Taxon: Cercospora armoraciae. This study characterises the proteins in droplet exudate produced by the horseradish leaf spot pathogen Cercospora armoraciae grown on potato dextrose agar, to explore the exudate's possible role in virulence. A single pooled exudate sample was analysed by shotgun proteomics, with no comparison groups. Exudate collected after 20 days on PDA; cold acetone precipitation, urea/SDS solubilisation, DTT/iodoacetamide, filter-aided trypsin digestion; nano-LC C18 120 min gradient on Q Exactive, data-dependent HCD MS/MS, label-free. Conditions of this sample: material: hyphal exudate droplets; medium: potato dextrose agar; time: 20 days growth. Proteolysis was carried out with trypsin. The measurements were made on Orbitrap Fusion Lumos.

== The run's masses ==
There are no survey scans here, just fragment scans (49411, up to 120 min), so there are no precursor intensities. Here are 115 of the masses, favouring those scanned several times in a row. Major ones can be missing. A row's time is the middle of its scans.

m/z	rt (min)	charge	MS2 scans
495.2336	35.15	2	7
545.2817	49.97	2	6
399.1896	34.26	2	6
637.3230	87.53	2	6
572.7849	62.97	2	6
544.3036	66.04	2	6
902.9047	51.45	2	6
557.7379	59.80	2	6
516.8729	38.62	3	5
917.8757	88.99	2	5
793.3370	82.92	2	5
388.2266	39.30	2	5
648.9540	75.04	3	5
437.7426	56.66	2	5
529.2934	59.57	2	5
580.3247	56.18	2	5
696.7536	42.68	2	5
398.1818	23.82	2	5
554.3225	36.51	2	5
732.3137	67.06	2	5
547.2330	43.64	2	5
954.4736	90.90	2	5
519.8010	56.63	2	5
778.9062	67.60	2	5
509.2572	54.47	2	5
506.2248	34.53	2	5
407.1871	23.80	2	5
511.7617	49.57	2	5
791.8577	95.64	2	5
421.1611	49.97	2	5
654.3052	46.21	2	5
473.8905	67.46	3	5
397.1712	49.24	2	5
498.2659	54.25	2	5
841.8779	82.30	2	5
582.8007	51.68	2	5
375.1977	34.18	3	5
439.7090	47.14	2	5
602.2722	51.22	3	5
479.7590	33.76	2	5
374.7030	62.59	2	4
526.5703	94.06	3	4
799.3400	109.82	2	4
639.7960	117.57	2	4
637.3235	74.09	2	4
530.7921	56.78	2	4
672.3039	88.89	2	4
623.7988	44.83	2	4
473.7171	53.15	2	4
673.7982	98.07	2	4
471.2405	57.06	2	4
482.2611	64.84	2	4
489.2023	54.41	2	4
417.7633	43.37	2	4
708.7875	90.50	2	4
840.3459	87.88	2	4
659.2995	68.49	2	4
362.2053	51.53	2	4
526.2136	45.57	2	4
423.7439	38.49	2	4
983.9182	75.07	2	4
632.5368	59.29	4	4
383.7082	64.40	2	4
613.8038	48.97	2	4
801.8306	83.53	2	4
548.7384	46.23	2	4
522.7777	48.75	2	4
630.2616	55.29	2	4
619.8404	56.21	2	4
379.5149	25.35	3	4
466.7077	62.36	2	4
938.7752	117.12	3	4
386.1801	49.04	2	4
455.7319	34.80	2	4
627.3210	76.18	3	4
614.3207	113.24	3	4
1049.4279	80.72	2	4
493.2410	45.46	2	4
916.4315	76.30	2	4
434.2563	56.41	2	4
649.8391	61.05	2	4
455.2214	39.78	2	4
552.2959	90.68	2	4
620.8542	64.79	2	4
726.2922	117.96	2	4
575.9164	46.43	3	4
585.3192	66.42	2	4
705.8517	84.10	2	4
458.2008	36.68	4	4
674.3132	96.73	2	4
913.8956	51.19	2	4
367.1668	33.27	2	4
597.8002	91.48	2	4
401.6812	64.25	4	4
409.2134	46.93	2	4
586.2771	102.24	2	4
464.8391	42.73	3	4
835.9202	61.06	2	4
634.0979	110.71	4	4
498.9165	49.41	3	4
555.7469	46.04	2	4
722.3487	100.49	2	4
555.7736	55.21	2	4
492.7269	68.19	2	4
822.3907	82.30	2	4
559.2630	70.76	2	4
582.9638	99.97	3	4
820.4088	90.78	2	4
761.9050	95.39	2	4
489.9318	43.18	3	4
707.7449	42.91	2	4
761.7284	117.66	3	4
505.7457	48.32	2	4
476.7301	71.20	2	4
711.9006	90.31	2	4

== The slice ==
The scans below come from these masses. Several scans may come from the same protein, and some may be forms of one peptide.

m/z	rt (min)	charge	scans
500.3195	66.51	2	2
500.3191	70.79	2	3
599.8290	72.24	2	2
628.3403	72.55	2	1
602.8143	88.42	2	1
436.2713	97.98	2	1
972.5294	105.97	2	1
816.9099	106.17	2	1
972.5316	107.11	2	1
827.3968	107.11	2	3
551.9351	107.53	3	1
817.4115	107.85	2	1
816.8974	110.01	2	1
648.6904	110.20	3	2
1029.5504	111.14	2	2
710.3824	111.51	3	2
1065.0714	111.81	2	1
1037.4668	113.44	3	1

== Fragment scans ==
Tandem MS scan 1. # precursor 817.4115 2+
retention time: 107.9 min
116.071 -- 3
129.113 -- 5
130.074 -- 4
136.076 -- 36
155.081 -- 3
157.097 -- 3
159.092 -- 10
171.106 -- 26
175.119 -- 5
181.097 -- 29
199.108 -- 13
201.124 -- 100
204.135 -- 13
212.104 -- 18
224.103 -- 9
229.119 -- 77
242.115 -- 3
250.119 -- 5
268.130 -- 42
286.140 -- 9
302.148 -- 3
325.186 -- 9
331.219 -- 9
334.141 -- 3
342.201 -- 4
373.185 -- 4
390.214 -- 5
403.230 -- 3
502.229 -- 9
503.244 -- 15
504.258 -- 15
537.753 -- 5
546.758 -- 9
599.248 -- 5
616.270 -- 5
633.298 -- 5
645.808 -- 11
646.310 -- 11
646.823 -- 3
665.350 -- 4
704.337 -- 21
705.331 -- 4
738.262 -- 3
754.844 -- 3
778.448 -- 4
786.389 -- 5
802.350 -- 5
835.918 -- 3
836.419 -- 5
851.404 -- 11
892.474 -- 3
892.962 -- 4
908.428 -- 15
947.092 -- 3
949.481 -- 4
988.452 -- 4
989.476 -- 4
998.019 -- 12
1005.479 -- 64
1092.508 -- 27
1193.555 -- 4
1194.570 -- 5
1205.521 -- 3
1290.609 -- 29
Interpretation: DIIPTSPGFAENWGK at M+2 - 99%
Protein: FAD/NAD(P)-binding domain-containing protein (CB0940_00759, A0A2G5IB34, Cercospora beticola)
Marked peaks: [(204.14, "y2"), (390.21, "y3"), (504.26, "y4"), (633.30, "y5"), (704.34, "y6"), (851.40, "y7"), (908.43, "y8"), (1005.48, "y9"), (503.24, "y9++"), (1092.51, "y10"), (546.76, "y10++"), (1193.56, "y11"), (1290.61, "y12"), (645.81, "y12++"), (229.12, "b2"), (342.20, "b3"), (373.19, "y3-NH3"), (616.27, "y5-NH3"), (988.45, "y9-NH3"), (537.75, "y10-H2O++"), (201.12, "a2"), (155.08, "PG internal"), (181.10, "PT-H2O internal"), (199.11, "PT internal"), (224.10, "SPG-H2O internal"), (242.12, "SPG internal"), (268.13, "PTS-H2O internal"), (286.14, "PTS internal"), (302.15, "PGF internal"), (502.23, "PGFAE internal"), (159.09, "Imm-W"), (646.31, "y12++ 13C")]

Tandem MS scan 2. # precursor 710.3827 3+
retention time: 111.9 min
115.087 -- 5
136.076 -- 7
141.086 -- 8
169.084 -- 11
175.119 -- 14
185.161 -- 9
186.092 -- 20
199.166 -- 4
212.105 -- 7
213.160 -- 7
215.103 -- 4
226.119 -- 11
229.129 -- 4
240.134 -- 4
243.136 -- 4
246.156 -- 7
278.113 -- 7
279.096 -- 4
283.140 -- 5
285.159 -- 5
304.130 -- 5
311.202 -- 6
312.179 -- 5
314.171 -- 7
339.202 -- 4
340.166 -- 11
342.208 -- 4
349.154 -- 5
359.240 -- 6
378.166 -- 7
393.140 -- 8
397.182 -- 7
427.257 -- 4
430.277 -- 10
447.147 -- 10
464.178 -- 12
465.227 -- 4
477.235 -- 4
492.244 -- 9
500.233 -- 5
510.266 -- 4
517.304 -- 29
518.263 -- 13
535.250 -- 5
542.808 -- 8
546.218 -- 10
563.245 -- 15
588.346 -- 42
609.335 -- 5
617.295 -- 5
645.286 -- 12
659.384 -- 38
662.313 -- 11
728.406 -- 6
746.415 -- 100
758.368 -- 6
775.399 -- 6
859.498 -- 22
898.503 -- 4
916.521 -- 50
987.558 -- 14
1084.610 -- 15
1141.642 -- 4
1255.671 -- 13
Interpretation: ANYDVVIVGGGPAGLSAASALAR - 99%
Protein: FAD/NAD(P)-binding domain-containing protein (CB0940_00759, A0A2G5IB34, Cercospora beticola)
Marked peaks: [(175.12, "y1"), (246.16, "y2"), (359.24, "y3"), (430.28, "y4"), (517.30, "y5"), (588.35, "y6"), (659.38, "y7"), (746.42, "y8"), (859.50, "y9"), (916.52, "y10"), (987.56, "y11"), (1084.61, "y12"), (542.81, "y12++"), (1141.64, "y13"), (1255.67, "y15"), (349.15, "b3"), (464.18, "b4"), (563.25, "b5"), (662.31, "b6"), (775.40, "b7"), (229.13, "y2-NH3"), (728.41, "y8-H2O"), (898.50, "y10-H2O"), (447.15, "b4-NH3"), (546.22, "b5-NH3"), (645.29, "b6-NH3"), (758.37, "b7-NH3"), (535.25, "a5"), (213.16, "VI internal"), (215.10, "DV internal"), (226.12, "GPA internal"), (278.11, "NY internal"), (279.10, "YD internal"), (283.14, "GGPA internal"), (314.17, "DVV internal"), (339.20, "PAGL internal"), (378.17, "YDV internal"), (393.14, "NYD internal"), (427.26, "DVVI internal"), (477.24, "YDVV internal"), (136.08, "Imm-Y")]

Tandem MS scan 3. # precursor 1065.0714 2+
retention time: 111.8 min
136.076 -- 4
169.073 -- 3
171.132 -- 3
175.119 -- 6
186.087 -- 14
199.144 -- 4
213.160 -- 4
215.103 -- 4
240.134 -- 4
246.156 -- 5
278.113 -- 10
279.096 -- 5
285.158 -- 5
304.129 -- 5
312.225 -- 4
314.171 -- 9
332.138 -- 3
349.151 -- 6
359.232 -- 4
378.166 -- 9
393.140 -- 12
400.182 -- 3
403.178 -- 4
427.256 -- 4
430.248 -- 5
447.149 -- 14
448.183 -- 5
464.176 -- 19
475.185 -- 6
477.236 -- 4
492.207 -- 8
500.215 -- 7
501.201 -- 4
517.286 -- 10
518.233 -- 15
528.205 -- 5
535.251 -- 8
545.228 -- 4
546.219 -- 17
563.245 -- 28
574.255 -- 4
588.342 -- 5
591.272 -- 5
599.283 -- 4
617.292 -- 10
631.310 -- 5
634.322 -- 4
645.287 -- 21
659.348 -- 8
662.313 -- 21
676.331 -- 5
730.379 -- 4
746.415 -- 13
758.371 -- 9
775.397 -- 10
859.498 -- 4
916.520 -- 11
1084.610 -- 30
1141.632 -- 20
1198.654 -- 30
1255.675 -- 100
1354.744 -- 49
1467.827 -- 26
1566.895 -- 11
The same neutral mass as scan 2, at another charge and at about the same time. Shared peaks include scan 2's y2, y6, y8, y9, y10, y12, y13 and y15.
Interpretation: ANYDVVIVGGGPAGLSAASALAR - 98%
Protein: FAD/NAD(P)-binding domain-containing protein (CB0940_00759, A0A2G5IB34, Cercospora beticola)
Marked peaks: [(175.12, "y1"), (246.16, "y2"), (588.34, "y6"), (746.42, "y8"), (859.50, "y9"), (916.52, "y10"), (1084.61, "y12"), (1141.63, "y13"), (1198.65, "y14"), (1255.68, "y15"), (1354.74, "y16"), (1467.83, "y17"), (1566.90, "y18"), (186.09, "b2"), (349.15, "b3"), (464.18, "b4"), (563.25, "b5"), (662.31, "b6"), (775.40, "b7"), (447.15, "b4-NH3"), (546.22, "b5-NH3"), (645.29, "b6-NH3"), (758.37, "b7-NH3"), (535.25, "a5"), (634.32, "a6"), (199.14, "VV internal"), (213.16, "VI internal"), (215.10, "DV internal"), (278.11, "NY internal"), (279.10, "YD internal"), (312.23, "VVI internal"), (314.17, "DVV internal"), (378.17, "YDV internal"), (393.14, "NYD internal"), (427.26, "DVVI internal"), (477.24, "YDVV internal"), (492.21, "NYDV internal"), (136.08, "Imm-Y")]

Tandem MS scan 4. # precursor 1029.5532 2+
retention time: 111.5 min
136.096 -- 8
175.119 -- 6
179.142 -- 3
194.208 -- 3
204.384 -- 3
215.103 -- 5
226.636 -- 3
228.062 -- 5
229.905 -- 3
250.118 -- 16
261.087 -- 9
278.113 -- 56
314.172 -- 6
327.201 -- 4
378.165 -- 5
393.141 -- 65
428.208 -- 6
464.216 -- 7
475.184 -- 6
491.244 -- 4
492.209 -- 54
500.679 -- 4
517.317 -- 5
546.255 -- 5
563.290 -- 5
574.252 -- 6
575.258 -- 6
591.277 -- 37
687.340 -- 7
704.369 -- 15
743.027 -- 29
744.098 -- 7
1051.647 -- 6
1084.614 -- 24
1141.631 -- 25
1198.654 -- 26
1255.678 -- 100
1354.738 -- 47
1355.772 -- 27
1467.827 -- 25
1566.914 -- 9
Against scan 2, this peptide measures about 71.03 Da lighter. Recurring here: scan 2's y1, y12, y13 and y15. Moved by the same mass: scan 2's b3 to 278.11 (b2 here), b4 to 393.14 (b3 here), b5 to 492.21 (b4 here), b6 to 591.28 (b5 here), b7 to 704.37 (b6 here).
Interpretation: NYDVVIVGGGPAGLSAASALAR - 99%
Protein: FAD/NAD(P)-binding domain-containing protein (CB0940_00759, A0A2G5IB34, Cercospora beticola)
Marked peaks: [(175.12, "y1"), (1084.61, "y12"), (1141.63, "y13"), (1198.65, "y14"), (1255.68, "y15"), (1354.74, "y16"), (1467.83, "y17"), (1566.91, "y18"), (278.11, "b2"), (393.14, "b3"), (492.21, "b4"), (591.28, "b5"), (704.37, "b6"), (261.09, "b2-NH3"), (475.18, "b4-NH3"), (574.25, "b5-NH3"), (687.34, "b6-NH3"), (250.12, "a2"), (464.22, "a4"), (215.10, "DV internal"), (314.17, "DVV internal"), (327.20, "IVGG internal"), (378.17, "YDV internal")]

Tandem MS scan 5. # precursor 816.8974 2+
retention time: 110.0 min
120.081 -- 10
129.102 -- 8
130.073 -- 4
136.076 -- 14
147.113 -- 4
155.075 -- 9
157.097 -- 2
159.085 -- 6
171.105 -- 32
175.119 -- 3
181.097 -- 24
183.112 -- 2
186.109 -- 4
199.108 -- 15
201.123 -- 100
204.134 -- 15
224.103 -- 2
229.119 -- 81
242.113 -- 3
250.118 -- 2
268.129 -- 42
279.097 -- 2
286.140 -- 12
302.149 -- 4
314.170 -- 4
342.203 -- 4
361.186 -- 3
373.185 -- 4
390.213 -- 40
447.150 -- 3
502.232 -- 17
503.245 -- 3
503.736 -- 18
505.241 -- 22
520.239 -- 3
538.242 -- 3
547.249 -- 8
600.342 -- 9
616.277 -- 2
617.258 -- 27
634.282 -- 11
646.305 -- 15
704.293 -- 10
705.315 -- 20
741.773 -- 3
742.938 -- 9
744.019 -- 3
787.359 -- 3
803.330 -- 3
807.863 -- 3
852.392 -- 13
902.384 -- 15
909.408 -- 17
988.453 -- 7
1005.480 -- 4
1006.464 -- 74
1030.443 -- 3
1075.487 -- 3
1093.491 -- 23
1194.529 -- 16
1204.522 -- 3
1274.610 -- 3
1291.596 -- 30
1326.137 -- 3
Interpretation: DIIPTSPGFAEN(deam)WGK - 99%
Protein: FAD/NAD(P)-binding domain-containing protein (CB0940_00759, A0A2G5IB34, Cercospora beticola)
Marked peaks: [(147.11, "y1"), (204.13, "y2"), (390.21, "y3"), (505.24, "y4"), (634.28, "y5"), (705.32, "y6"), (852.39, "y7"), (909.41, "y8"), (1006.46, "y9"), (503.74, "y9++"), (1093.49, "y10"), (547.25, "y10++"), (1194.53, "y11"), (1291.60, "y12"), (646.31, "y12++"), (229.12, "b2"), (342.20, "b3"), (129.10, "y1-H2O"), (373.19, "y3-NH3"), (616.28, "y5-H2O"), (617.26, "y5-NH3"), (988.45, "y9-H2O"), (1075.49, "y10-H2O"), (538.24, "y10-H2O++"), (201.12, "a2"), (181.10, "PT-H2O internal"), (199.11, "PT internal"), (224.10, "SPG-H2O internal"), (242.11, "SPG internal"), (268.13, "PTS-H2O internal"), (286.14, "PTS internal"), (302.15, "PGF internal"), (502.23, "PGFAE internal"), (120.08, "Imm-F")]

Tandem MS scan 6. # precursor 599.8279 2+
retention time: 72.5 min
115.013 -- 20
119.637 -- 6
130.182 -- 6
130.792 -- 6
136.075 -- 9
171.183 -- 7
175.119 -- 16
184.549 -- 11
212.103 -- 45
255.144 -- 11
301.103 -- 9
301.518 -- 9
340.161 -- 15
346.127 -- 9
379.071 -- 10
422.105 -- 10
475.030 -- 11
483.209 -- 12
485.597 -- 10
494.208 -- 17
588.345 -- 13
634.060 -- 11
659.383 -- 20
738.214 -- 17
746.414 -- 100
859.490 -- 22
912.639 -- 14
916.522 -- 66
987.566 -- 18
Compared with scan 2, the neutral mass is about 930.49 Da lighter. Recurring here: scan 2's y1, y6, y7, y8, y9, y10 and y11.
Interpretation: GGPAGLSAASALAR - 99%
Protein: FAD/NAD(P)-binding domain-containing protein (CB0940_00759, A0A2G5IB34, Cercospora beticola)
Marked peaks: [(175.12, "y1"), (588.35, "y6"), (659.38, "y7"), (746.41, "y8"), (859.49, "y9"), (916.52, "y10"), (987.57, "y11"), (212.10, "b3"), (340.16, "b5")]

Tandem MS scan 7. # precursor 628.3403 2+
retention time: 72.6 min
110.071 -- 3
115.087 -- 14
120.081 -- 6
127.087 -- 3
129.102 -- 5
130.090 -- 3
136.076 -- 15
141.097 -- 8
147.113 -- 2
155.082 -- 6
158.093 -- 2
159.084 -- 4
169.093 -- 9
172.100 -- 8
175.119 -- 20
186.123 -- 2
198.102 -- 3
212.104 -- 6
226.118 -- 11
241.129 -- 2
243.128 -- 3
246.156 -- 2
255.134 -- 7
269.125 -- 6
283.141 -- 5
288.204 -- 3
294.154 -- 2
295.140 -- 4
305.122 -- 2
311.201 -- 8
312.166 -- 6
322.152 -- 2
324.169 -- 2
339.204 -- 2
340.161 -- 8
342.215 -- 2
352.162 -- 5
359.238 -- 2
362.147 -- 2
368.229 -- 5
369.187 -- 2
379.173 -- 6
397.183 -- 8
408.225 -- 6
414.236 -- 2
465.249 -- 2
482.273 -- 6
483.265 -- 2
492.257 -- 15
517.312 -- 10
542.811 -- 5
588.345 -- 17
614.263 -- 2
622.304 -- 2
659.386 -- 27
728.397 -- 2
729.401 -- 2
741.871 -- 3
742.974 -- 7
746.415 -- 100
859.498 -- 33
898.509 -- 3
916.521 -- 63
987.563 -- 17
Relative to scan 6, the neutral mass is about 57.02 Da heavier. The peaks in common include scan 6's y1, y6, y7, y8, y9, y10 and y11. Moved by the same mass: scan 6's b3 to 269.13 (b4 here), b5 to 397.18 (b6 here).
Interpretation: GGGPAGLSAASALAR - 99%
Protein: FAD/NAD(P)-binding domain-containing protein (CB0940_00759, A0A2G5IB34, Cercospora beticola)
Marked peaks: [(175.12, "y1"), (246.16, "y2"), (359.24, "y3"), (517.31, "y5"), (588.35, "y6"), (659.39, "y7"), (746.42, "y8"), (859.50, "y9"), (916.52, "y10"), (987.56, "y11"), (542.81, "y12++"), (269.13, "b4"), (340.16, "b5"), (397.18, "b6"), (158.09, "y1-NH3"), (342.22, "y3-NH3"), (898.51, "y10-H2O"), (322.15, "b5-H2O"), (379.17, "b6-H2O"), (492.26, "b7-H2O"), (241.13, "a4"), (312.17, "a5"), (369.19, "a6"), (127.09, "GP-CO internal"), (155.08, "GP internal"), (212.10, "GGP internal"), (226.12, "GPA internal"), (283.14, "GGPA internal"), (339.20, "PAGL internal")]

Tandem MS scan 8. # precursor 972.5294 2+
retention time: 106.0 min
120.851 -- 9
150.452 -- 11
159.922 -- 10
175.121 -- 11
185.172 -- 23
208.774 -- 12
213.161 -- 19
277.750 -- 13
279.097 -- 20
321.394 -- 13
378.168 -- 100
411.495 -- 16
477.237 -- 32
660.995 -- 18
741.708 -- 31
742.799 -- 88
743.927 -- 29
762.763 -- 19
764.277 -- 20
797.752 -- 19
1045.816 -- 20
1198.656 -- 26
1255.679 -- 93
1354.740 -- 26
Compared with scan 4, this peptide measures about 114.05 Da lighter. Recurring here: that scan's y1, y15 and y16. Shifted by that mass: scan 4's b3 to 279.10 (b2 here), b4 to 378.17 (b3 here), b5 to 477.24 (b4 here).
Interpretation: YDVVIVGGGPAGLSAASALAR - 90%
Protein: FAD/NAD(P)-binding domain-containing protein (CB0940_00759, A0A2G5IB34, Cercospora beticola)
Marked peaks: [(175.12, "y1"), (1255.68, "y15"), (1354.74, "y16"), (279.10, "b2"), (378.17, "b3"), (477.24, "b4"), (1198.66, "b13"), (213.16, "VI internal")]

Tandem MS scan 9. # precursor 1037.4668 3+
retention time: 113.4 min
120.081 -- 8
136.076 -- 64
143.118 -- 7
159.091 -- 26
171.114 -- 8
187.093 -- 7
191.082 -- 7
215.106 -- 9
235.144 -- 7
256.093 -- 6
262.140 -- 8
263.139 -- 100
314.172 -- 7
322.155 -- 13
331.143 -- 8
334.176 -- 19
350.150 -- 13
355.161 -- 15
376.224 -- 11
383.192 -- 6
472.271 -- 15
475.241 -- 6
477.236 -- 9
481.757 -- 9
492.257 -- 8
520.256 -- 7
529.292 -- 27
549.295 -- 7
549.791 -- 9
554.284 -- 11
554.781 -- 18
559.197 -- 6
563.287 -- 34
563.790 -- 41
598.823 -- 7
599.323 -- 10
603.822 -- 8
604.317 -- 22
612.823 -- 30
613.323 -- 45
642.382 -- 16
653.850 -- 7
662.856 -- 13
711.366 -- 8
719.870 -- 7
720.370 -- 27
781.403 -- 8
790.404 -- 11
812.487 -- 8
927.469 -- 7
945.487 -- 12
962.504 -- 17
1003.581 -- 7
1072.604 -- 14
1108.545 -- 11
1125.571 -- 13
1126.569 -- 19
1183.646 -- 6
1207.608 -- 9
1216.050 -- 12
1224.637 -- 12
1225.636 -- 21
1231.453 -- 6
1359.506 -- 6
Interpretation: GIYWC(cam)PWC(cam)DGYEHADQPYGILGPLDK - 90%
Protein: FAD/NAD(P)-binding domain-containing protein (CB0940_00759, A0A2G5IB34, Cercospora beticola)
Marked peaks: [(262.14, "y2"), (642.38, "y6"), (812.49, "y8"), (1072.60, "y10"), (1216.05, "y21++"), (171.11, "b2"), (334.18, "b3"), (520.26, "b4"), (1183.65, "y11-NH3"), (143.12, "a2"), (492.26, "a4"), (383.19, "GPLD internal"), (559.20, "PWC(cam)D internal"), (136.08, "Imm-Y"), (159.09, "Imm-W")]

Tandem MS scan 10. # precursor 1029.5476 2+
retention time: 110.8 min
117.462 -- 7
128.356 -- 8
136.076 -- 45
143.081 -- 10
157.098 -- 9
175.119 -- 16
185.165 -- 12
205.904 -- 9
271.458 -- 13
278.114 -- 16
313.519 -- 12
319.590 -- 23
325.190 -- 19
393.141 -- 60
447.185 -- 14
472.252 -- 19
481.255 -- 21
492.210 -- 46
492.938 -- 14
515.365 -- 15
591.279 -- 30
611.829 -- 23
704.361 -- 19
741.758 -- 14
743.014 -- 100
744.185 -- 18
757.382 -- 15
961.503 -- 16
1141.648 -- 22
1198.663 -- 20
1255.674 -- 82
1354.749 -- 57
Same precursor as scan 4. Shared peaks include that scan's b3, b4, b5, b6, y1, y14, y15 and y16.
Interpretation: NYDVVIVGGGPAGLSAASALAR - 90%
Protein: FAD/NAD(P)-binding domain-containing protein (CB0940_00759, A0A2G5IB34, Cercospora beticola)
Marked peaks: [(175.12, "y1"), (1198.66, "y14"), (1255.67, "y15"), (1354.75, "y16"), (278.11, "b2"), (393.14, "b3"), (492.21, "b4"), (591.28, "b5"), (704.36, "b6"), (143.08, "AA internal"), (157.10, "VG internal"), (136.08, "Imm-Y")]

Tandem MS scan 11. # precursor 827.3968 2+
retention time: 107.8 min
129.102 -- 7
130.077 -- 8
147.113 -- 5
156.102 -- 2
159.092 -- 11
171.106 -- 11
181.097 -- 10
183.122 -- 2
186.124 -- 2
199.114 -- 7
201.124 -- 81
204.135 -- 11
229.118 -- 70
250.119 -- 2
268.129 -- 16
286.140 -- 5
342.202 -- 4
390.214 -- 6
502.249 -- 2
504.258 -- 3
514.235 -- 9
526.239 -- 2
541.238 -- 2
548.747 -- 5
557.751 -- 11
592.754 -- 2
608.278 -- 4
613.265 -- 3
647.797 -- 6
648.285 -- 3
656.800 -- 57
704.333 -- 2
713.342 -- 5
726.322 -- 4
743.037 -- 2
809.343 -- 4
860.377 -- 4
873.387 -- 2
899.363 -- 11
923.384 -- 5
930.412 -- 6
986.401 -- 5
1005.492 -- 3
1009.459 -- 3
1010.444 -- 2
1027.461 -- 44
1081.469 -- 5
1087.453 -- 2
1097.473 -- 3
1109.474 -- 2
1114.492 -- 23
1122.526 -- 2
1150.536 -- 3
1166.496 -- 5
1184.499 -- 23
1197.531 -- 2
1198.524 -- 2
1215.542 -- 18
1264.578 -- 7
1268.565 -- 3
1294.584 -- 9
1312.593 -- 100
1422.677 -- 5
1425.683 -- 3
Relative to scan 5, the neutral mass is about 21.00 Da heavier. Recurring here: that scan's b2, b3, y1, y2 and y3. Moved by the same mass, divided by the ion's charge: that scan's y6 to 726.32, y7 to 873.39, y8 to 930.41, y9 to 1027.46, y9++ to 514.24.
Interpretation: DIIPTSPGFAENWGK plus a sodium ion in place of a proton (+21.982 Da), site not determined - 90%
Protein: FAD/NAD(P)-binding domain-containing protein (CB0940_00759, A0A2G5IB34, Cercospora beticola)
Marked peaks: [(147.11, "y1"), (204.14, "y2"), (390.21, "y3"), (504.26, "y4"), (726.32, "y6"), (873.39, "y7"), (930.41, "y8"), (1027.46, "y9"), (514.24, "y9++"), (1114.49, "y10"), (557.75, "y10++"), (1215.54, "y11"), (608.28, "y11++"), (1312.59, "y12"), (656.80, "y12++"), (1425.68, "y13"), (713.34, "y13++"), (229.12, "b2"), (342.20, "b3"), (1150.54, "b11"), (1264.58, "b12"), (129.10, "y1-H2O"), (186.12, "y2-H2O"), (1009.46, "y9-H2O"), (1010.44, "y9-NH3"), (1097.47, "y10-NH3"), (548.75, "y10-H2O++"), (1197.53, "y11-H2O"), (1198.52, "y11-NH3"), (1294.58, "y12-H2O"), (647.80, "y12-H2O++"), (648.29, "y12-NH3++"), (704.33, "y13-H2O++"), (201.12, "a2"), (268.13, "PTS-H2O internal"), (286.14, "PTS internal"), (159.09, "Imm-W")]

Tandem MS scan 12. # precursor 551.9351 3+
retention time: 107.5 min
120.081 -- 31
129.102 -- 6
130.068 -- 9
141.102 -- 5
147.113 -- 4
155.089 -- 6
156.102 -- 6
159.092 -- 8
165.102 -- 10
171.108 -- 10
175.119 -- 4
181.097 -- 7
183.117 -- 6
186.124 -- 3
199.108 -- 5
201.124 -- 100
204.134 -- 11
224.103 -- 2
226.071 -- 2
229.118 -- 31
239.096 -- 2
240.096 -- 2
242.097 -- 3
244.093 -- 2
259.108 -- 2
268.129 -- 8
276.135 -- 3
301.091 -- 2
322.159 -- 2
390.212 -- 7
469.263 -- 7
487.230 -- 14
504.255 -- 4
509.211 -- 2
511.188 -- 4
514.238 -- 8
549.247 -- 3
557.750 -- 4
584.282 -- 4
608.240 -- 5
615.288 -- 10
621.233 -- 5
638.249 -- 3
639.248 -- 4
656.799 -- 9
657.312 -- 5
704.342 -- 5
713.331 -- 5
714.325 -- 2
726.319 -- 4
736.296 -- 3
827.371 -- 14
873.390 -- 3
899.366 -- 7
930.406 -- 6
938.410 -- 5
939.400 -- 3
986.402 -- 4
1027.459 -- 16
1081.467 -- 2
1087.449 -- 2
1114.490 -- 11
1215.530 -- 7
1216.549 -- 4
The same neutral mass as scan 11, at another charge and at about the same time. The peaks in common include scan 11's y8, y9, y9++, y10, y10++, y11, y12++ and y13++.
Interpretation: DIIPTSPGFAENWGK with a sodium ion in place of a proton (+21.982 Da); the site is not settled - 90%
Protein: FAD/NAD(P)-binding domain-containing protein (CB0940_00759, A0A2G5IB34, Cercospora beticola)
Marked peaks: [(147.11, "y1"), (204.13, "y2"), (390.21, "y3"), (504.26, "y4"), (726.32, "y6"), (873.39, "y7"), (930.41, "y8"), (1027.46, "y9"), (514.24, "y9++"), (1114.49, "y10"), (557.75, "y10++"), (1215.53, "y11"), (656.80, "y12++"), (713.33, "y13++"), (229.12, "b2"), (129.10, "y1-H2O"), (186.12, "y2-H2O"), (487.23, "y4-NH3"), (638.25, "y5-NH3"), (704.34, "y13-H2O++"), (201.12, "a2"), (181.10, "PT-H2O internal"), (199.11, "PT internal"), (276.14, "GFA internal"), (120.08, "Imm-F"), (159.09, "Imm-W")]

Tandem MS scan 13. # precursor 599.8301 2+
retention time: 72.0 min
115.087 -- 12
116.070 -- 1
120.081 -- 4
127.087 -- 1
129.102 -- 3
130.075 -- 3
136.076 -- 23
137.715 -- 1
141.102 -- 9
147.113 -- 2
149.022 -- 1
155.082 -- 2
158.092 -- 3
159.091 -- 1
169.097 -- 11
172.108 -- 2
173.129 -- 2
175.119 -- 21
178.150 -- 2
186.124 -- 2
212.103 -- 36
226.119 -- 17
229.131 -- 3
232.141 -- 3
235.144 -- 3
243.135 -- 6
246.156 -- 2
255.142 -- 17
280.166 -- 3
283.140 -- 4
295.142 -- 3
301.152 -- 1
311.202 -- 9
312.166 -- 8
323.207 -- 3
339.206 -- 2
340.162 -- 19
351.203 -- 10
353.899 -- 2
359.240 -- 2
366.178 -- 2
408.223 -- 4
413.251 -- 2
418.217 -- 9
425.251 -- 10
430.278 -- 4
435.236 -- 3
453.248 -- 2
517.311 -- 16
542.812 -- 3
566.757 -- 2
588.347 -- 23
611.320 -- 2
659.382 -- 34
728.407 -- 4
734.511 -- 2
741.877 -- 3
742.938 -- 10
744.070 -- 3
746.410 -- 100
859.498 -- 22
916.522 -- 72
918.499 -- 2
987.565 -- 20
The same precursor as scan 6. The peaks in common include scan 6's b5, y1, y6, y7, y8, y9, y10 and y11.
Interpretation: GGPAGLSAASALAR - 99%
Protein: FAD/NAD(P)-binding domain-containing protein (CB0940_00759, A0A2G5IB34, Cercospora beticola)
Marked peaks: [(175.12, "y1"), (246.16, "y2"), (359.24, "y3"), (430.28, "y4"), (517.31, "y5"), (588.35, "y6"), (659.38, "y7"), (746.41, "y8"), (859.50, "y9"), (916.52, "y10"), (987.57, "y11"), (542.81, "y12++"), (212.10, "b3"), (283.14, "b4"), (340.16, "b5"), (453.25, "b6"), (611.32, "b8"), (158.09, "y1-NH3"), (229.13, "y2-NH3"), (413.25, "y4-NH3"), (728.41, "y8-H2O"), (435.24, "b6-H2O"), (312.17, "a5"), (425.25, "a6"), (127.09, "GP-CO internal"), (141.10, "PA-CO internal"), (155.08, "GP internal"), (169.10, "PA internal"), (226.12, "GPA internal"), (301.15, "AASA internal"), (339.21, "PAGL internal")]

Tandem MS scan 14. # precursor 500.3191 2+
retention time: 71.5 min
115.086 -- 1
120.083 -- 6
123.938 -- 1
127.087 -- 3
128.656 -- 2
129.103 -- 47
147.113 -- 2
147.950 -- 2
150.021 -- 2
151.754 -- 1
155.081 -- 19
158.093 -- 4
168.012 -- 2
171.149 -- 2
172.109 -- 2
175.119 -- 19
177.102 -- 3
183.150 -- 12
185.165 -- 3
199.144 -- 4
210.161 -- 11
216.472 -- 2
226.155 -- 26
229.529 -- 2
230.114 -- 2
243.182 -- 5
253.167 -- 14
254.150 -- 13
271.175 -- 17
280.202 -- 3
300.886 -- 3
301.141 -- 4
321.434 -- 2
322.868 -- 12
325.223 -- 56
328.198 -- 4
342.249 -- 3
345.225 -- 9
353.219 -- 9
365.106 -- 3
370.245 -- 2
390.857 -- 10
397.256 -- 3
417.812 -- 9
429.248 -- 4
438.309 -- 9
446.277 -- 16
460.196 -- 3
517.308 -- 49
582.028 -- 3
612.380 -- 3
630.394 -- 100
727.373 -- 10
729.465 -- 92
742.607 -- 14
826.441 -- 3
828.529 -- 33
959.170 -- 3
Interpretation: (carb)-KVVLATGLR - 90%
Protein: FAD/NAD(P)-binding domain-containing protein (CB0940_00759, A0A2G5IB34, Cercospora beticola)
Marked peaks: [(175.12, "y1"), (345.23, "y3"), (446.28, "y4"), (517.31, "y5"), (630.39, "y6"), (729.47, "y7"), (828.53, "y8"), (172.11, "b1"), (271.18, "b2"), (370.25, "b3"), (158.09, "y1-NH3"), (328.20, "y3-NH3"), (429.25, "y4-NH3"), (612.38, "y6-H2O"), (253.17, "b2-H2O"), (254.15, "b2-NH3"), (353.22, "b3-NH3"), (243.18, "a2"), (342.25, "a3"), (171.15, "VV-CO internal"), (199.14, "VV internal"), (230.11, "ATG internal")]

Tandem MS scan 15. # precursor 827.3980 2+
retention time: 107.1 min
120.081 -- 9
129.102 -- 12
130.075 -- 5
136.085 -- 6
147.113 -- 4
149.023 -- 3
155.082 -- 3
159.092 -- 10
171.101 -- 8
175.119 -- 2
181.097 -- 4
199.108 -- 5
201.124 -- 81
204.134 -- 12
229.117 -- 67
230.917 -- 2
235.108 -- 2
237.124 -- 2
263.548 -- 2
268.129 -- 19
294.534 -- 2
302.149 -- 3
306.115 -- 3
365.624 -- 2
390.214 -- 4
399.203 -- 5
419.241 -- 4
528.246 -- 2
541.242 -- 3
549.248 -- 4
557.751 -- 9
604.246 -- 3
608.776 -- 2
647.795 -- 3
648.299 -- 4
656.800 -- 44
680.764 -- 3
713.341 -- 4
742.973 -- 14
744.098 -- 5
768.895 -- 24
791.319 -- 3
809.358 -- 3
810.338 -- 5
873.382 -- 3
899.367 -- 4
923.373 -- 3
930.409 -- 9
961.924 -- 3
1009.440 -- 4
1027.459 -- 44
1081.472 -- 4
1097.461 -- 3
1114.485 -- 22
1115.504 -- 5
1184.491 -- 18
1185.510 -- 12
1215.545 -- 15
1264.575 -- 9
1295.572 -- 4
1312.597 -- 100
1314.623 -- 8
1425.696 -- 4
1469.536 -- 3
Same neutral mass as scan 12, at another charge and at about the same time. Recurring here: scan 12's y7, y8, y9, y10, y10++, y11, y12++ and y13++.
Interpretation: DIIPTSPGFAENWGK, carrying a sodium ion in place of a proton (+21.982 Da) at an undetermined site - 90%
Protein: FAD/NAD(P)-binding domain-containing protein (CB0940_00759, A0A2G5IB34, Cercospora beticola)
Marked peaks: [(147.11, "y1"), (204.13, "y2"), (390.21, "y3"), (873.38, "y7"), (930.41, "y8"), (1027.46, "y9"), (1114.49, "y10"), (557.75, "y10++"), (1215.55, "y11"), (1312.60, "y12"), (656.80, "y12++"), (1425.70, "y13"), (713.34, "y13++"), (229.12, "b2"), (1264.58, "b12"), (129.10, "y1-H2O"), (1009.44, "y9-H2O"), (1097.46, "y10-NH3"), (1295.57, "y12-NH3"), (647.80, "y12-H2O++"), (201.12, "a2"), (155.08, "PG internal"), (181.10, "PT-H2O internal"), (199.11, "PT internal"), (302.15, "PGF internal"), (120.08, "Imm-F"), (159.09, "Imm-W"), (648.30, "y12-H2O++ 13C")]

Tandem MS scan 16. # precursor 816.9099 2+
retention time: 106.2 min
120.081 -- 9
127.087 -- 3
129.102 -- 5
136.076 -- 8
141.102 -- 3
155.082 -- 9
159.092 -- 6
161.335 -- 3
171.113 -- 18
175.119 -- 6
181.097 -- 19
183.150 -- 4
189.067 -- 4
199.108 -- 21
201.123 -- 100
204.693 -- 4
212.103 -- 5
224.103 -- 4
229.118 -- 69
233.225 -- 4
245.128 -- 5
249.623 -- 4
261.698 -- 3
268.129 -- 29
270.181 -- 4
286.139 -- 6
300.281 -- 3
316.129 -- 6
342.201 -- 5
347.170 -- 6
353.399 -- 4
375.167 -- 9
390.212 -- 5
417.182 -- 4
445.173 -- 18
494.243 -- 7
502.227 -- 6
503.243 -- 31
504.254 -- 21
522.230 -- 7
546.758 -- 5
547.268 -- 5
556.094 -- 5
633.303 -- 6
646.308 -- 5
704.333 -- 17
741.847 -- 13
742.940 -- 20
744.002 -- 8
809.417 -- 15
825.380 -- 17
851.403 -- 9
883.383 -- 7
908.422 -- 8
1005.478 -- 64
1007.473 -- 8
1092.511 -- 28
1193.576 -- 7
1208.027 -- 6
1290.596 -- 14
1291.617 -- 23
Interpretation: DIIPTSPGFAENWGK at M+1 - 99%
Protein: FAD/NAD(P)-binding domain-containing protein (CB0940_00759, A0A2G5IB34, Cercospora beticola)
Marked peaks: [(390.21, "y3"), (504.25, "y4"), (633.30, "y5"), (704.33, "y6"), (851.40, "y7"), (908.42, "y8"), (1005.48, "y9"), (503.24, "y9++"), (1092.51, "y10"), (546.76, "y10++"), (1290.60, "y12"), (229.12, "b2"), (342.20, "b3"), (129.10, "y1-H2O"), (494.24, "y9-H2O++"), (201.12, "a2"), (127.09, "PG-CO internal"), (155.08, "PG internal"), (171.11, "PT-CO internal"), (181.10, "PT-H2O internal"), (199.11, "PT internal"), (268.13, "PTS-H2O internal"), (286.14, "PTS internal"), (502.23, "PGFAE internal"), (120.08, "Imm-F"), (159.09, "Imm-W")]

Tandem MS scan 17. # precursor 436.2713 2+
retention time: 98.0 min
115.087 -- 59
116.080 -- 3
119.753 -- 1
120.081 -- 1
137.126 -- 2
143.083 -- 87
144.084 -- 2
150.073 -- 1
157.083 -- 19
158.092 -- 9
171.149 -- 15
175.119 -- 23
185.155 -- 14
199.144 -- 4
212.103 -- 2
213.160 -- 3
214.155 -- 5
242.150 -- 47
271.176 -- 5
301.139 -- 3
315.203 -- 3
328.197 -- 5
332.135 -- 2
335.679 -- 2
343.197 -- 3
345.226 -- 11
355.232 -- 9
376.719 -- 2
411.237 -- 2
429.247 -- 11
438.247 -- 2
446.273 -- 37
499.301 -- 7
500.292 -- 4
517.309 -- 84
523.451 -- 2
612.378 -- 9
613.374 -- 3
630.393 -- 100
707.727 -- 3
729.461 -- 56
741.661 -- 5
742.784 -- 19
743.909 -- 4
Compared with scan 14, the neutral mass is about 128.10 Da lighter. Recurring here: scan 14's y1, y3, y4, y5, y6 and y7. Shifted by that mass: that scan's b2 to 143.08 (b1 here), b3 to 242.15 (b2 here).
Interpretation: (carb)-VVLATGLR - 85%
Protein: FAD/NAD(P)-binding domain-containing protein (CB0940_00759, A0A2G5IB34, Cercospora beticola)
Marked peaks: [(175.12, "y1"), (345.23, "y3"), (446.27, "y4"), (517.31, "y5"), (630.39, "y6"), (729.46, "y7"), (143.08, "b1"), (242.15, "b2"), (355.23, "b3"), (158.09, "y1-NH3"), (271.18, "y2-NH3"), (328.20, "y3-NH3"), (429.25, "y4-NH3"), (499.30, "y5-H2O"), (612.38, "y6-H2O"), (613.37, "y6-NH3"), (115.09, "a1"), (214.16, "a2"), (213.16, "VL internal"), (343.20, "LATG internal"), (144.08, "b1 13C")]

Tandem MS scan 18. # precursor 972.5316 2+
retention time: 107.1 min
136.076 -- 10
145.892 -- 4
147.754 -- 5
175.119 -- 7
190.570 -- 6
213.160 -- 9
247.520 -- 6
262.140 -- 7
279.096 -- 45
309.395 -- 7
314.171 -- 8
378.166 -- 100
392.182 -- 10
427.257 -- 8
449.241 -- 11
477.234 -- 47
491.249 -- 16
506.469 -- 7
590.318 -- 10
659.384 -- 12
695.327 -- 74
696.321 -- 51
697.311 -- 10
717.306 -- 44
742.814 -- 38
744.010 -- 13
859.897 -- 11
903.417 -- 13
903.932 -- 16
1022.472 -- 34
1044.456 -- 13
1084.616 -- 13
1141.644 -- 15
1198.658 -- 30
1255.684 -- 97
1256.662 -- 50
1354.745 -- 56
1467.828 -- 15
The same precursor as scan 8. Shared peaks include that scan's b2, b3, b4, b13, y1, y15 and y16.
Interpretation: YDVVIVGGGPAGLSAASALAR - 99%
Protein: FAD/NAD(P)-binding domain-containing protein (CB0940_00759, A0A2G5IB34, Cercospora beticola)
Marked peaks: [(175.12, "y1"), (659.38, "y7"), (1084.62, "y12"), (1141.64, "y13"), (1255.68, "y15"), (1354.75, "y16"), (1467.83, "y17"), (279.10, "b2"), (378.17, "b3"), (477.23, "b4"), (590.32, "b5"), (1198.66, "b13"), (449.24, "a4"), (213.16, "VI internal"), (314.17, "DVV internal"), (427.26, "DVVI internal"), (136.08, "Imm-Y")]

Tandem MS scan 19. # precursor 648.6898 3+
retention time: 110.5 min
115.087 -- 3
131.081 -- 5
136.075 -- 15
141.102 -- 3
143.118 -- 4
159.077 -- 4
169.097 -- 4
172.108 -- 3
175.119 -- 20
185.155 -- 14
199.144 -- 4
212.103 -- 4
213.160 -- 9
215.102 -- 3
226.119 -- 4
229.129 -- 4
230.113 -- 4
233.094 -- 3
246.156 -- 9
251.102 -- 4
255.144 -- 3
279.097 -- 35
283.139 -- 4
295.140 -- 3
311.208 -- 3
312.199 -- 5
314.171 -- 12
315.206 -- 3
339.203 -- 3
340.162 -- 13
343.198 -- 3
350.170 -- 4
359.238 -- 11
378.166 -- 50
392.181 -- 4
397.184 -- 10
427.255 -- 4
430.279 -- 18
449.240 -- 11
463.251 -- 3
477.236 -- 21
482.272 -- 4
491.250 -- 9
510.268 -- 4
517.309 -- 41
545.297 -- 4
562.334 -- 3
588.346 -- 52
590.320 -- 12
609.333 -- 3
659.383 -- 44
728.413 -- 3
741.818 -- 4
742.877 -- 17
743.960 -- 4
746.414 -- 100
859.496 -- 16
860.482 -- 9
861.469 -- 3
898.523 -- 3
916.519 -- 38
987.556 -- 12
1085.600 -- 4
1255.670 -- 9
The same neutral mass as scan 18, in a different charge state, but 3 min later. Recurring here: that scan's b2, b3, b4, b5, y1, y7 and y15.
Interpretation: YDVVIVGGGPAGLSAASALAR - 99%
Protein: FAD/NAD(P)-binding domain-containing protein (CB0940_00759, A0A2G5IB34, Cercospora beticola)
Marked peaks: [(175.12, "y1"), (246.16, "y2"), (359.24, "y3"), (430.28, "y4"), (517.31, "y5"), (588.35, "y6"), (659.38, "y7"), (859.50, "y9"), (916.52, "y10"), (987.56, "y11"), (1255.67, "y15"), (279.10, "b2"), (378.17, "b3"), (477.24, "b4"), (590.32, "b5"), (746.41, "b7"), (229.13, "y2-NH3"), (728.41, "y8-H2O"), (251.10, "a2"), (350.17, "a3"), (449.24, "a4"), (131.08, "SA-CO internal"), (141.10, "PA-CO internal"), (159.08, "SA internal"), (169.10, "PA internal"), (199.14, "VV internal"), (212.10, "GGP internal"), (213.16, "VI internal"), (215.10, "DV internal"), (226.12, "GPA internal"), (230.11, "SAA internal"), (283.14, "GGPA internal"), (314.17, "DVV internal"), (339.20, "PAGL internal"), (343.20, "LSAA internal"), (427.26, "DVVI internal"), (136.08, "Imm-Y")]

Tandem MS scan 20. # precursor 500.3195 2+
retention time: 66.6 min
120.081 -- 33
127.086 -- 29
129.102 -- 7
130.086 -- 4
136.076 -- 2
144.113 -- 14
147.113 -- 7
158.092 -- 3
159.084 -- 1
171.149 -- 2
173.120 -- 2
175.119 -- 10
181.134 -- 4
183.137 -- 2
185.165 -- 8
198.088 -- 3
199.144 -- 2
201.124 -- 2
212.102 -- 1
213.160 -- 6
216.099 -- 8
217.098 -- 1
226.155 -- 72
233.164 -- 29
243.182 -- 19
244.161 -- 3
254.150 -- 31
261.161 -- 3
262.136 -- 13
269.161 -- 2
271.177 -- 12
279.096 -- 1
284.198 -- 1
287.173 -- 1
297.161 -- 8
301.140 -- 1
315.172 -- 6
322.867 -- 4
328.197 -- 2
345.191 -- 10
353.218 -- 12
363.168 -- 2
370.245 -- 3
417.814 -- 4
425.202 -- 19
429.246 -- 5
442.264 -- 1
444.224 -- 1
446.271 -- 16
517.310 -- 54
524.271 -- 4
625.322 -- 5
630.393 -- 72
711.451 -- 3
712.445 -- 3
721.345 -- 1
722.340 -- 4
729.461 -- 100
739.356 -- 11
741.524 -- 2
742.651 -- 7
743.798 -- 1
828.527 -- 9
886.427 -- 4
Same precursor as scan 14, but 5 min earlier. Recurring here: scan 14's b2, b3, y1, y4, y5, y6, y7 and y8.
Interpretation: (carb)-KVVLATGLR - 65% or K(carb)VVLATGLR - 20%
The doubt is over which residue is modified.
Protein: FAD/NAD(P)-binding domain-containing protein (CB0940_00759, A0A2G5IB34, Cercospora beticola)
Marked peaks for the leading candidate: [(175.12, "y1"), (446.27, "y4"), (517.31, "y5"), (630.39, "y6"), (729.46, "y7"), (828.53, "y8"), (271.18, "b2"), (370.25, "b3"), (158.09, "y1-NH3"), (328.20, "y3-NH3"), (429.25, "y4-NH3"), (711.45, "y7-H2O"), (254.15, "b2-NH3"), (353.22, "b3-NH3"), (233.16, "b4-H2O++"), (144.11, "a1"), (243.18, "a2"), (171.15, "VV-CO internal"), (185.17, "VL-CO internal"), (199.14, "VV internal"), (213.16, "VL internal"), (284.20, "VLA internal")]

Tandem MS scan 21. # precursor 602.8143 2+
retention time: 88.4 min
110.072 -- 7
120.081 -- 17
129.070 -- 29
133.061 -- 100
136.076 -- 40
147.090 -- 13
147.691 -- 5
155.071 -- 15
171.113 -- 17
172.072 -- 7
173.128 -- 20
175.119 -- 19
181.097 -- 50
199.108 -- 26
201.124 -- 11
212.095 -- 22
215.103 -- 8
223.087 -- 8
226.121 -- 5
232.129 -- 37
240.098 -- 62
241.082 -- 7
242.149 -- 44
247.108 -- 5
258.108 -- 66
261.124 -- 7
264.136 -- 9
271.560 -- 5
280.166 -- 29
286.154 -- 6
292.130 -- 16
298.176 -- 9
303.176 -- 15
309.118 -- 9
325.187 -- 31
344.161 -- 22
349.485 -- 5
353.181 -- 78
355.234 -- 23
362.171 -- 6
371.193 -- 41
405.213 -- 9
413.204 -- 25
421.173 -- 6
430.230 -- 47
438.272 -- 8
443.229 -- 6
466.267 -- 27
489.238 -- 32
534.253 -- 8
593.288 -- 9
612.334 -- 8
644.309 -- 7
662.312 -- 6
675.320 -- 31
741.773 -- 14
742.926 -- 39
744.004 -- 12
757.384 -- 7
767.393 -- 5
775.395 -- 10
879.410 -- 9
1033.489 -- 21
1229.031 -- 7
Interpretation: EQIIQYPTVN - 99%
Protein: FAD/NAD(P)-binding domain-containing protein (CB0940_00759, A0A2G5IB34, Cercospora beticola)
Marked peaks: [(133.06, "y1"), (232.13, "y2"), (430.23, "y4"), (593.29, "y5"), (258.11, "b2"), (371.19, "b3"), (612.33, "b5"), (775.40, "b6"), (215.10, "y2-NH3"), (413.20, "y4-NH3"), (240.10, "b2-H2O"), (241.08, "b2-NH3"), (353.18, "b3-H2O"), (466.27, "b4-H2O"), (757.38, "b6-H2O"), (171.11, "PT-CO internal"), (173.13, "TV-CO internal"), (181.10, "PT-H2O internal"), (199.11, "PT internal"), (201.12, "TV internal"), (242.15, "QI internal"), (261.12, "YP internal"), (264.14, "QY-CO internal"), (280.17, "PTV-H2O internal"), (292.13, "QY internal"), (298.18, "PTV internal"), (344.16, "YPT-H2O internal"), (355.23, "QII internal"), (362.17, "YPT internal"), (405.21, "IQY internal"), (136.08, "Imm-Y")]

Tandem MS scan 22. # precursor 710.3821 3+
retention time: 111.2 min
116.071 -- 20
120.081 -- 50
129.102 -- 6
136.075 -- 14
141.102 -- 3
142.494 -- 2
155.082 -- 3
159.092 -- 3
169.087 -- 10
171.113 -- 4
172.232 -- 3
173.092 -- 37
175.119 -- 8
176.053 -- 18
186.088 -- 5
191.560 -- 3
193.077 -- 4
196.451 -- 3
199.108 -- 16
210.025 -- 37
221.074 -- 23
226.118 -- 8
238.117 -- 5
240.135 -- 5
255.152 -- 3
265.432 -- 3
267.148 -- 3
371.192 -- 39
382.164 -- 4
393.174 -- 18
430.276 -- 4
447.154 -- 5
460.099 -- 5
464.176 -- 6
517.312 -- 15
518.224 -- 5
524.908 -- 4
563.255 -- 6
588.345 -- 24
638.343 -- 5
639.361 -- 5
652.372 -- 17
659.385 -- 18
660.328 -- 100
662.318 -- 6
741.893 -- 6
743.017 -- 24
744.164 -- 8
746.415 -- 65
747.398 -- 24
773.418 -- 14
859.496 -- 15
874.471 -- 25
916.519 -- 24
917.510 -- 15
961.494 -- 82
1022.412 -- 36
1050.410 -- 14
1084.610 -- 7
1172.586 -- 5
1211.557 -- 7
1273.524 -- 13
The same precursor as scan 2. The peaks in common include that scan's y4, y5, y6, y7, y8, y9, y10 and y12.
Interpretation: ANYDVVIVGGGPAGLSAASALAR - 99%
Protein: FAD/NAD(P)-binding domain-containing protein (CB0940_00759, A0A2G5IB34, Cercospora beticola)
Marked peaks: [(175.12, "y1"), (430.28, "y4"), (517.31, "y5"), (588.35, "y6"), (659.39, "y7"), (746.42, "y8"), (859.50, "y9"), (916.52, "y10"), (1084.61, "y12"), (186.09, "b2"), (464.18, "b4"), (563.26, "b5"), (662.32, "b6"), (874.47, "b8"), (447.15, "b4-NH3"), (226.12, "GPA internal"), (136.08, "Imm-Y")]

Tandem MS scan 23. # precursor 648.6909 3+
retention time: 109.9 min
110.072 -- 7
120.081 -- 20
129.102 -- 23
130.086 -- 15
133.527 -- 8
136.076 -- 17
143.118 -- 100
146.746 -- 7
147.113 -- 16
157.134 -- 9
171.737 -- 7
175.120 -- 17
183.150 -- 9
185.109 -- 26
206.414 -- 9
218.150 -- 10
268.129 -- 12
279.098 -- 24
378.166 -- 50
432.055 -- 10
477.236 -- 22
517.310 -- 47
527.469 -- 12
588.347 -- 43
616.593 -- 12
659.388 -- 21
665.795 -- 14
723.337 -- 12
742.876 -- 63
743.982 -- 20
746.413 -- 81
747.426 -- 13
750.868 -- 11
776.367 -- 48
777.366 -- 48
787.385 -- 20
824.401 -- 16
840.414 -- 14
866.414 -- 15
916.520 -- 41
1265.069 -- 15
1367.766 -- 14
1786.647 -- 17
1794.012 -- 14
Same neutral mass as scan 18, in a different charge state, but 3 min later. The peaks in common include that scan's b2, b3, b4, y1 and y7.
Interpretation: YDVVIVGGGPAGLSAASALAR - 90%
Protein: FAD/NAD(P)-binding domain-containing protein (CB0940_00759, A0A2G5IB34, Cercospora beticola)
Marked peaks: [(175.12, "y1"), (517.31, "y5"), (588.35, "y6"), (659.39, "y7"), (916.52, "y10"), (279.10, "b2"), (378.17, "b3"), (477.24, "b4"), (746.41, "b7"), (136.08, "Imm-Y")]

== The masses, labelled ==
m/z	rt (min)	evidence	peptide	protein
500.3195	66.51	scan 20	(carb)-KVVLATGLR (site uncertain)	FAD/NAD(P)-binding domain-containing protein (A0A2G5IB34)
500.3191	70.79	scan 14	(carb)-KVVLATGLR	FAD/NAD(P)-binding domain-containing protein (A0A2G5IB34)
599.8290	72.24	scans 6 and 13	GGPAGLSAASALAR	FAD/NAD(P)-binding domain-containing protein (A0A2G5IB34)
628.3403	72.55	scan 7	GGGPAGLSAASALAR	FAD/NAD(P)-binding domain-containing protein (A0A2G5IB34)
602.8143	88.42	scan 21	EQIIQYPTVN	FAD/NAD(P)-binding domain-containing protein (A0A2G5IB34)
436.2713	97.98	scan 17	(carb)-VVLATGLR	FAD/NAD(P)-binding domain-containing protein (A0A2G5IB34)
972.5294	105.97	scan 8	YDVVIVGGGPAGLSAASALAR	FAD/NAD(P)-binding domain-containing protein (A0A2G5IB34)
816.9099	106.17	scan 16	DIIPTSPGFAENWGK at M+1	FAD/NAD(P)-binding domain-containing protein (A0A2G5IB34)
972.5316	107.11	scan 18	YDVVIVGGGPAGLSAASALAR	FAD/NAD(P)-binding domain-containing protein (A0A2G5IB34)
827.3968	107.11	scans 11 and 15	DIIPTSPGFAENWGK + a sodium ion in place of a proton (+21.982 Da) (site open)	FAD/NAD(P)-binding domain-containing protein (A0A2G5IB34)
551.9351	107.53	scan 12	DIIPTSPGFAENWGK with a sodium ion in place of a proton (+21.982 Da) (unlocalised)	FAD/NAD(P)-binding domain-containing protein (A0A2G5IB34)
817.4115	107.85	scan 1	DIIPTSPGFAENWGK at M+2	FAD/NAD(P)-binding domain-containing protein (A0A2G5IB34)
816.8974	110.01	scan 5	DIIPTSPGFAEN(deam)WGK	FAD/NAD(P)-binding domain-containing protein (A0A2G5IB34)
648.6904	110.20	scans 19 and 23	YDVVIVGGGPAGLSAASALAR	FAD/NAD(P)-binding domain-containing protein (A0A2G5IB34)
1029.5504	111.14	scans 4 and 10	NYDVVIVGGGPAGLSAASALAR	FAD/NAD(P)-binding domain-containing protein (A0A2G5IB34)
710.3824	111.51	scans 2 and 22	ANYDVVIVGGGPAGLSAASALAR	FAD/NAD(P)-binding domain-containing protein (A0A2G5IB34)
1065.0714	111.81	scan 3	ANYDVVIVGGGPAGLSAASALAR	FAD/NAD(P)-binding domain-containing protein (A0A2G5IB34)
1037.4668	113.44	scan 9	GIYWC(cam)PWC(cam)DGYEHADQPYGILGPLDK	FAD/NAD(P)-binding domain-containing protein (A0A2G5IB34)

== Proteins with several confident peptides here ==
- Scans 1, 2, 3, 4, 5, 6, 7, 8, 9, 10, 11, 12, 13, 14, 15, 16, 17, 18, 19, 20, 21, 22 and 23: 10 peptides of FAD/NAD(P)-binding domain-containing protein (CB0940_00759, A0A2G5IB34, Cercospora beticola). These scans cover residues 38-60, 101-110 and 148-197 of its 411 residues.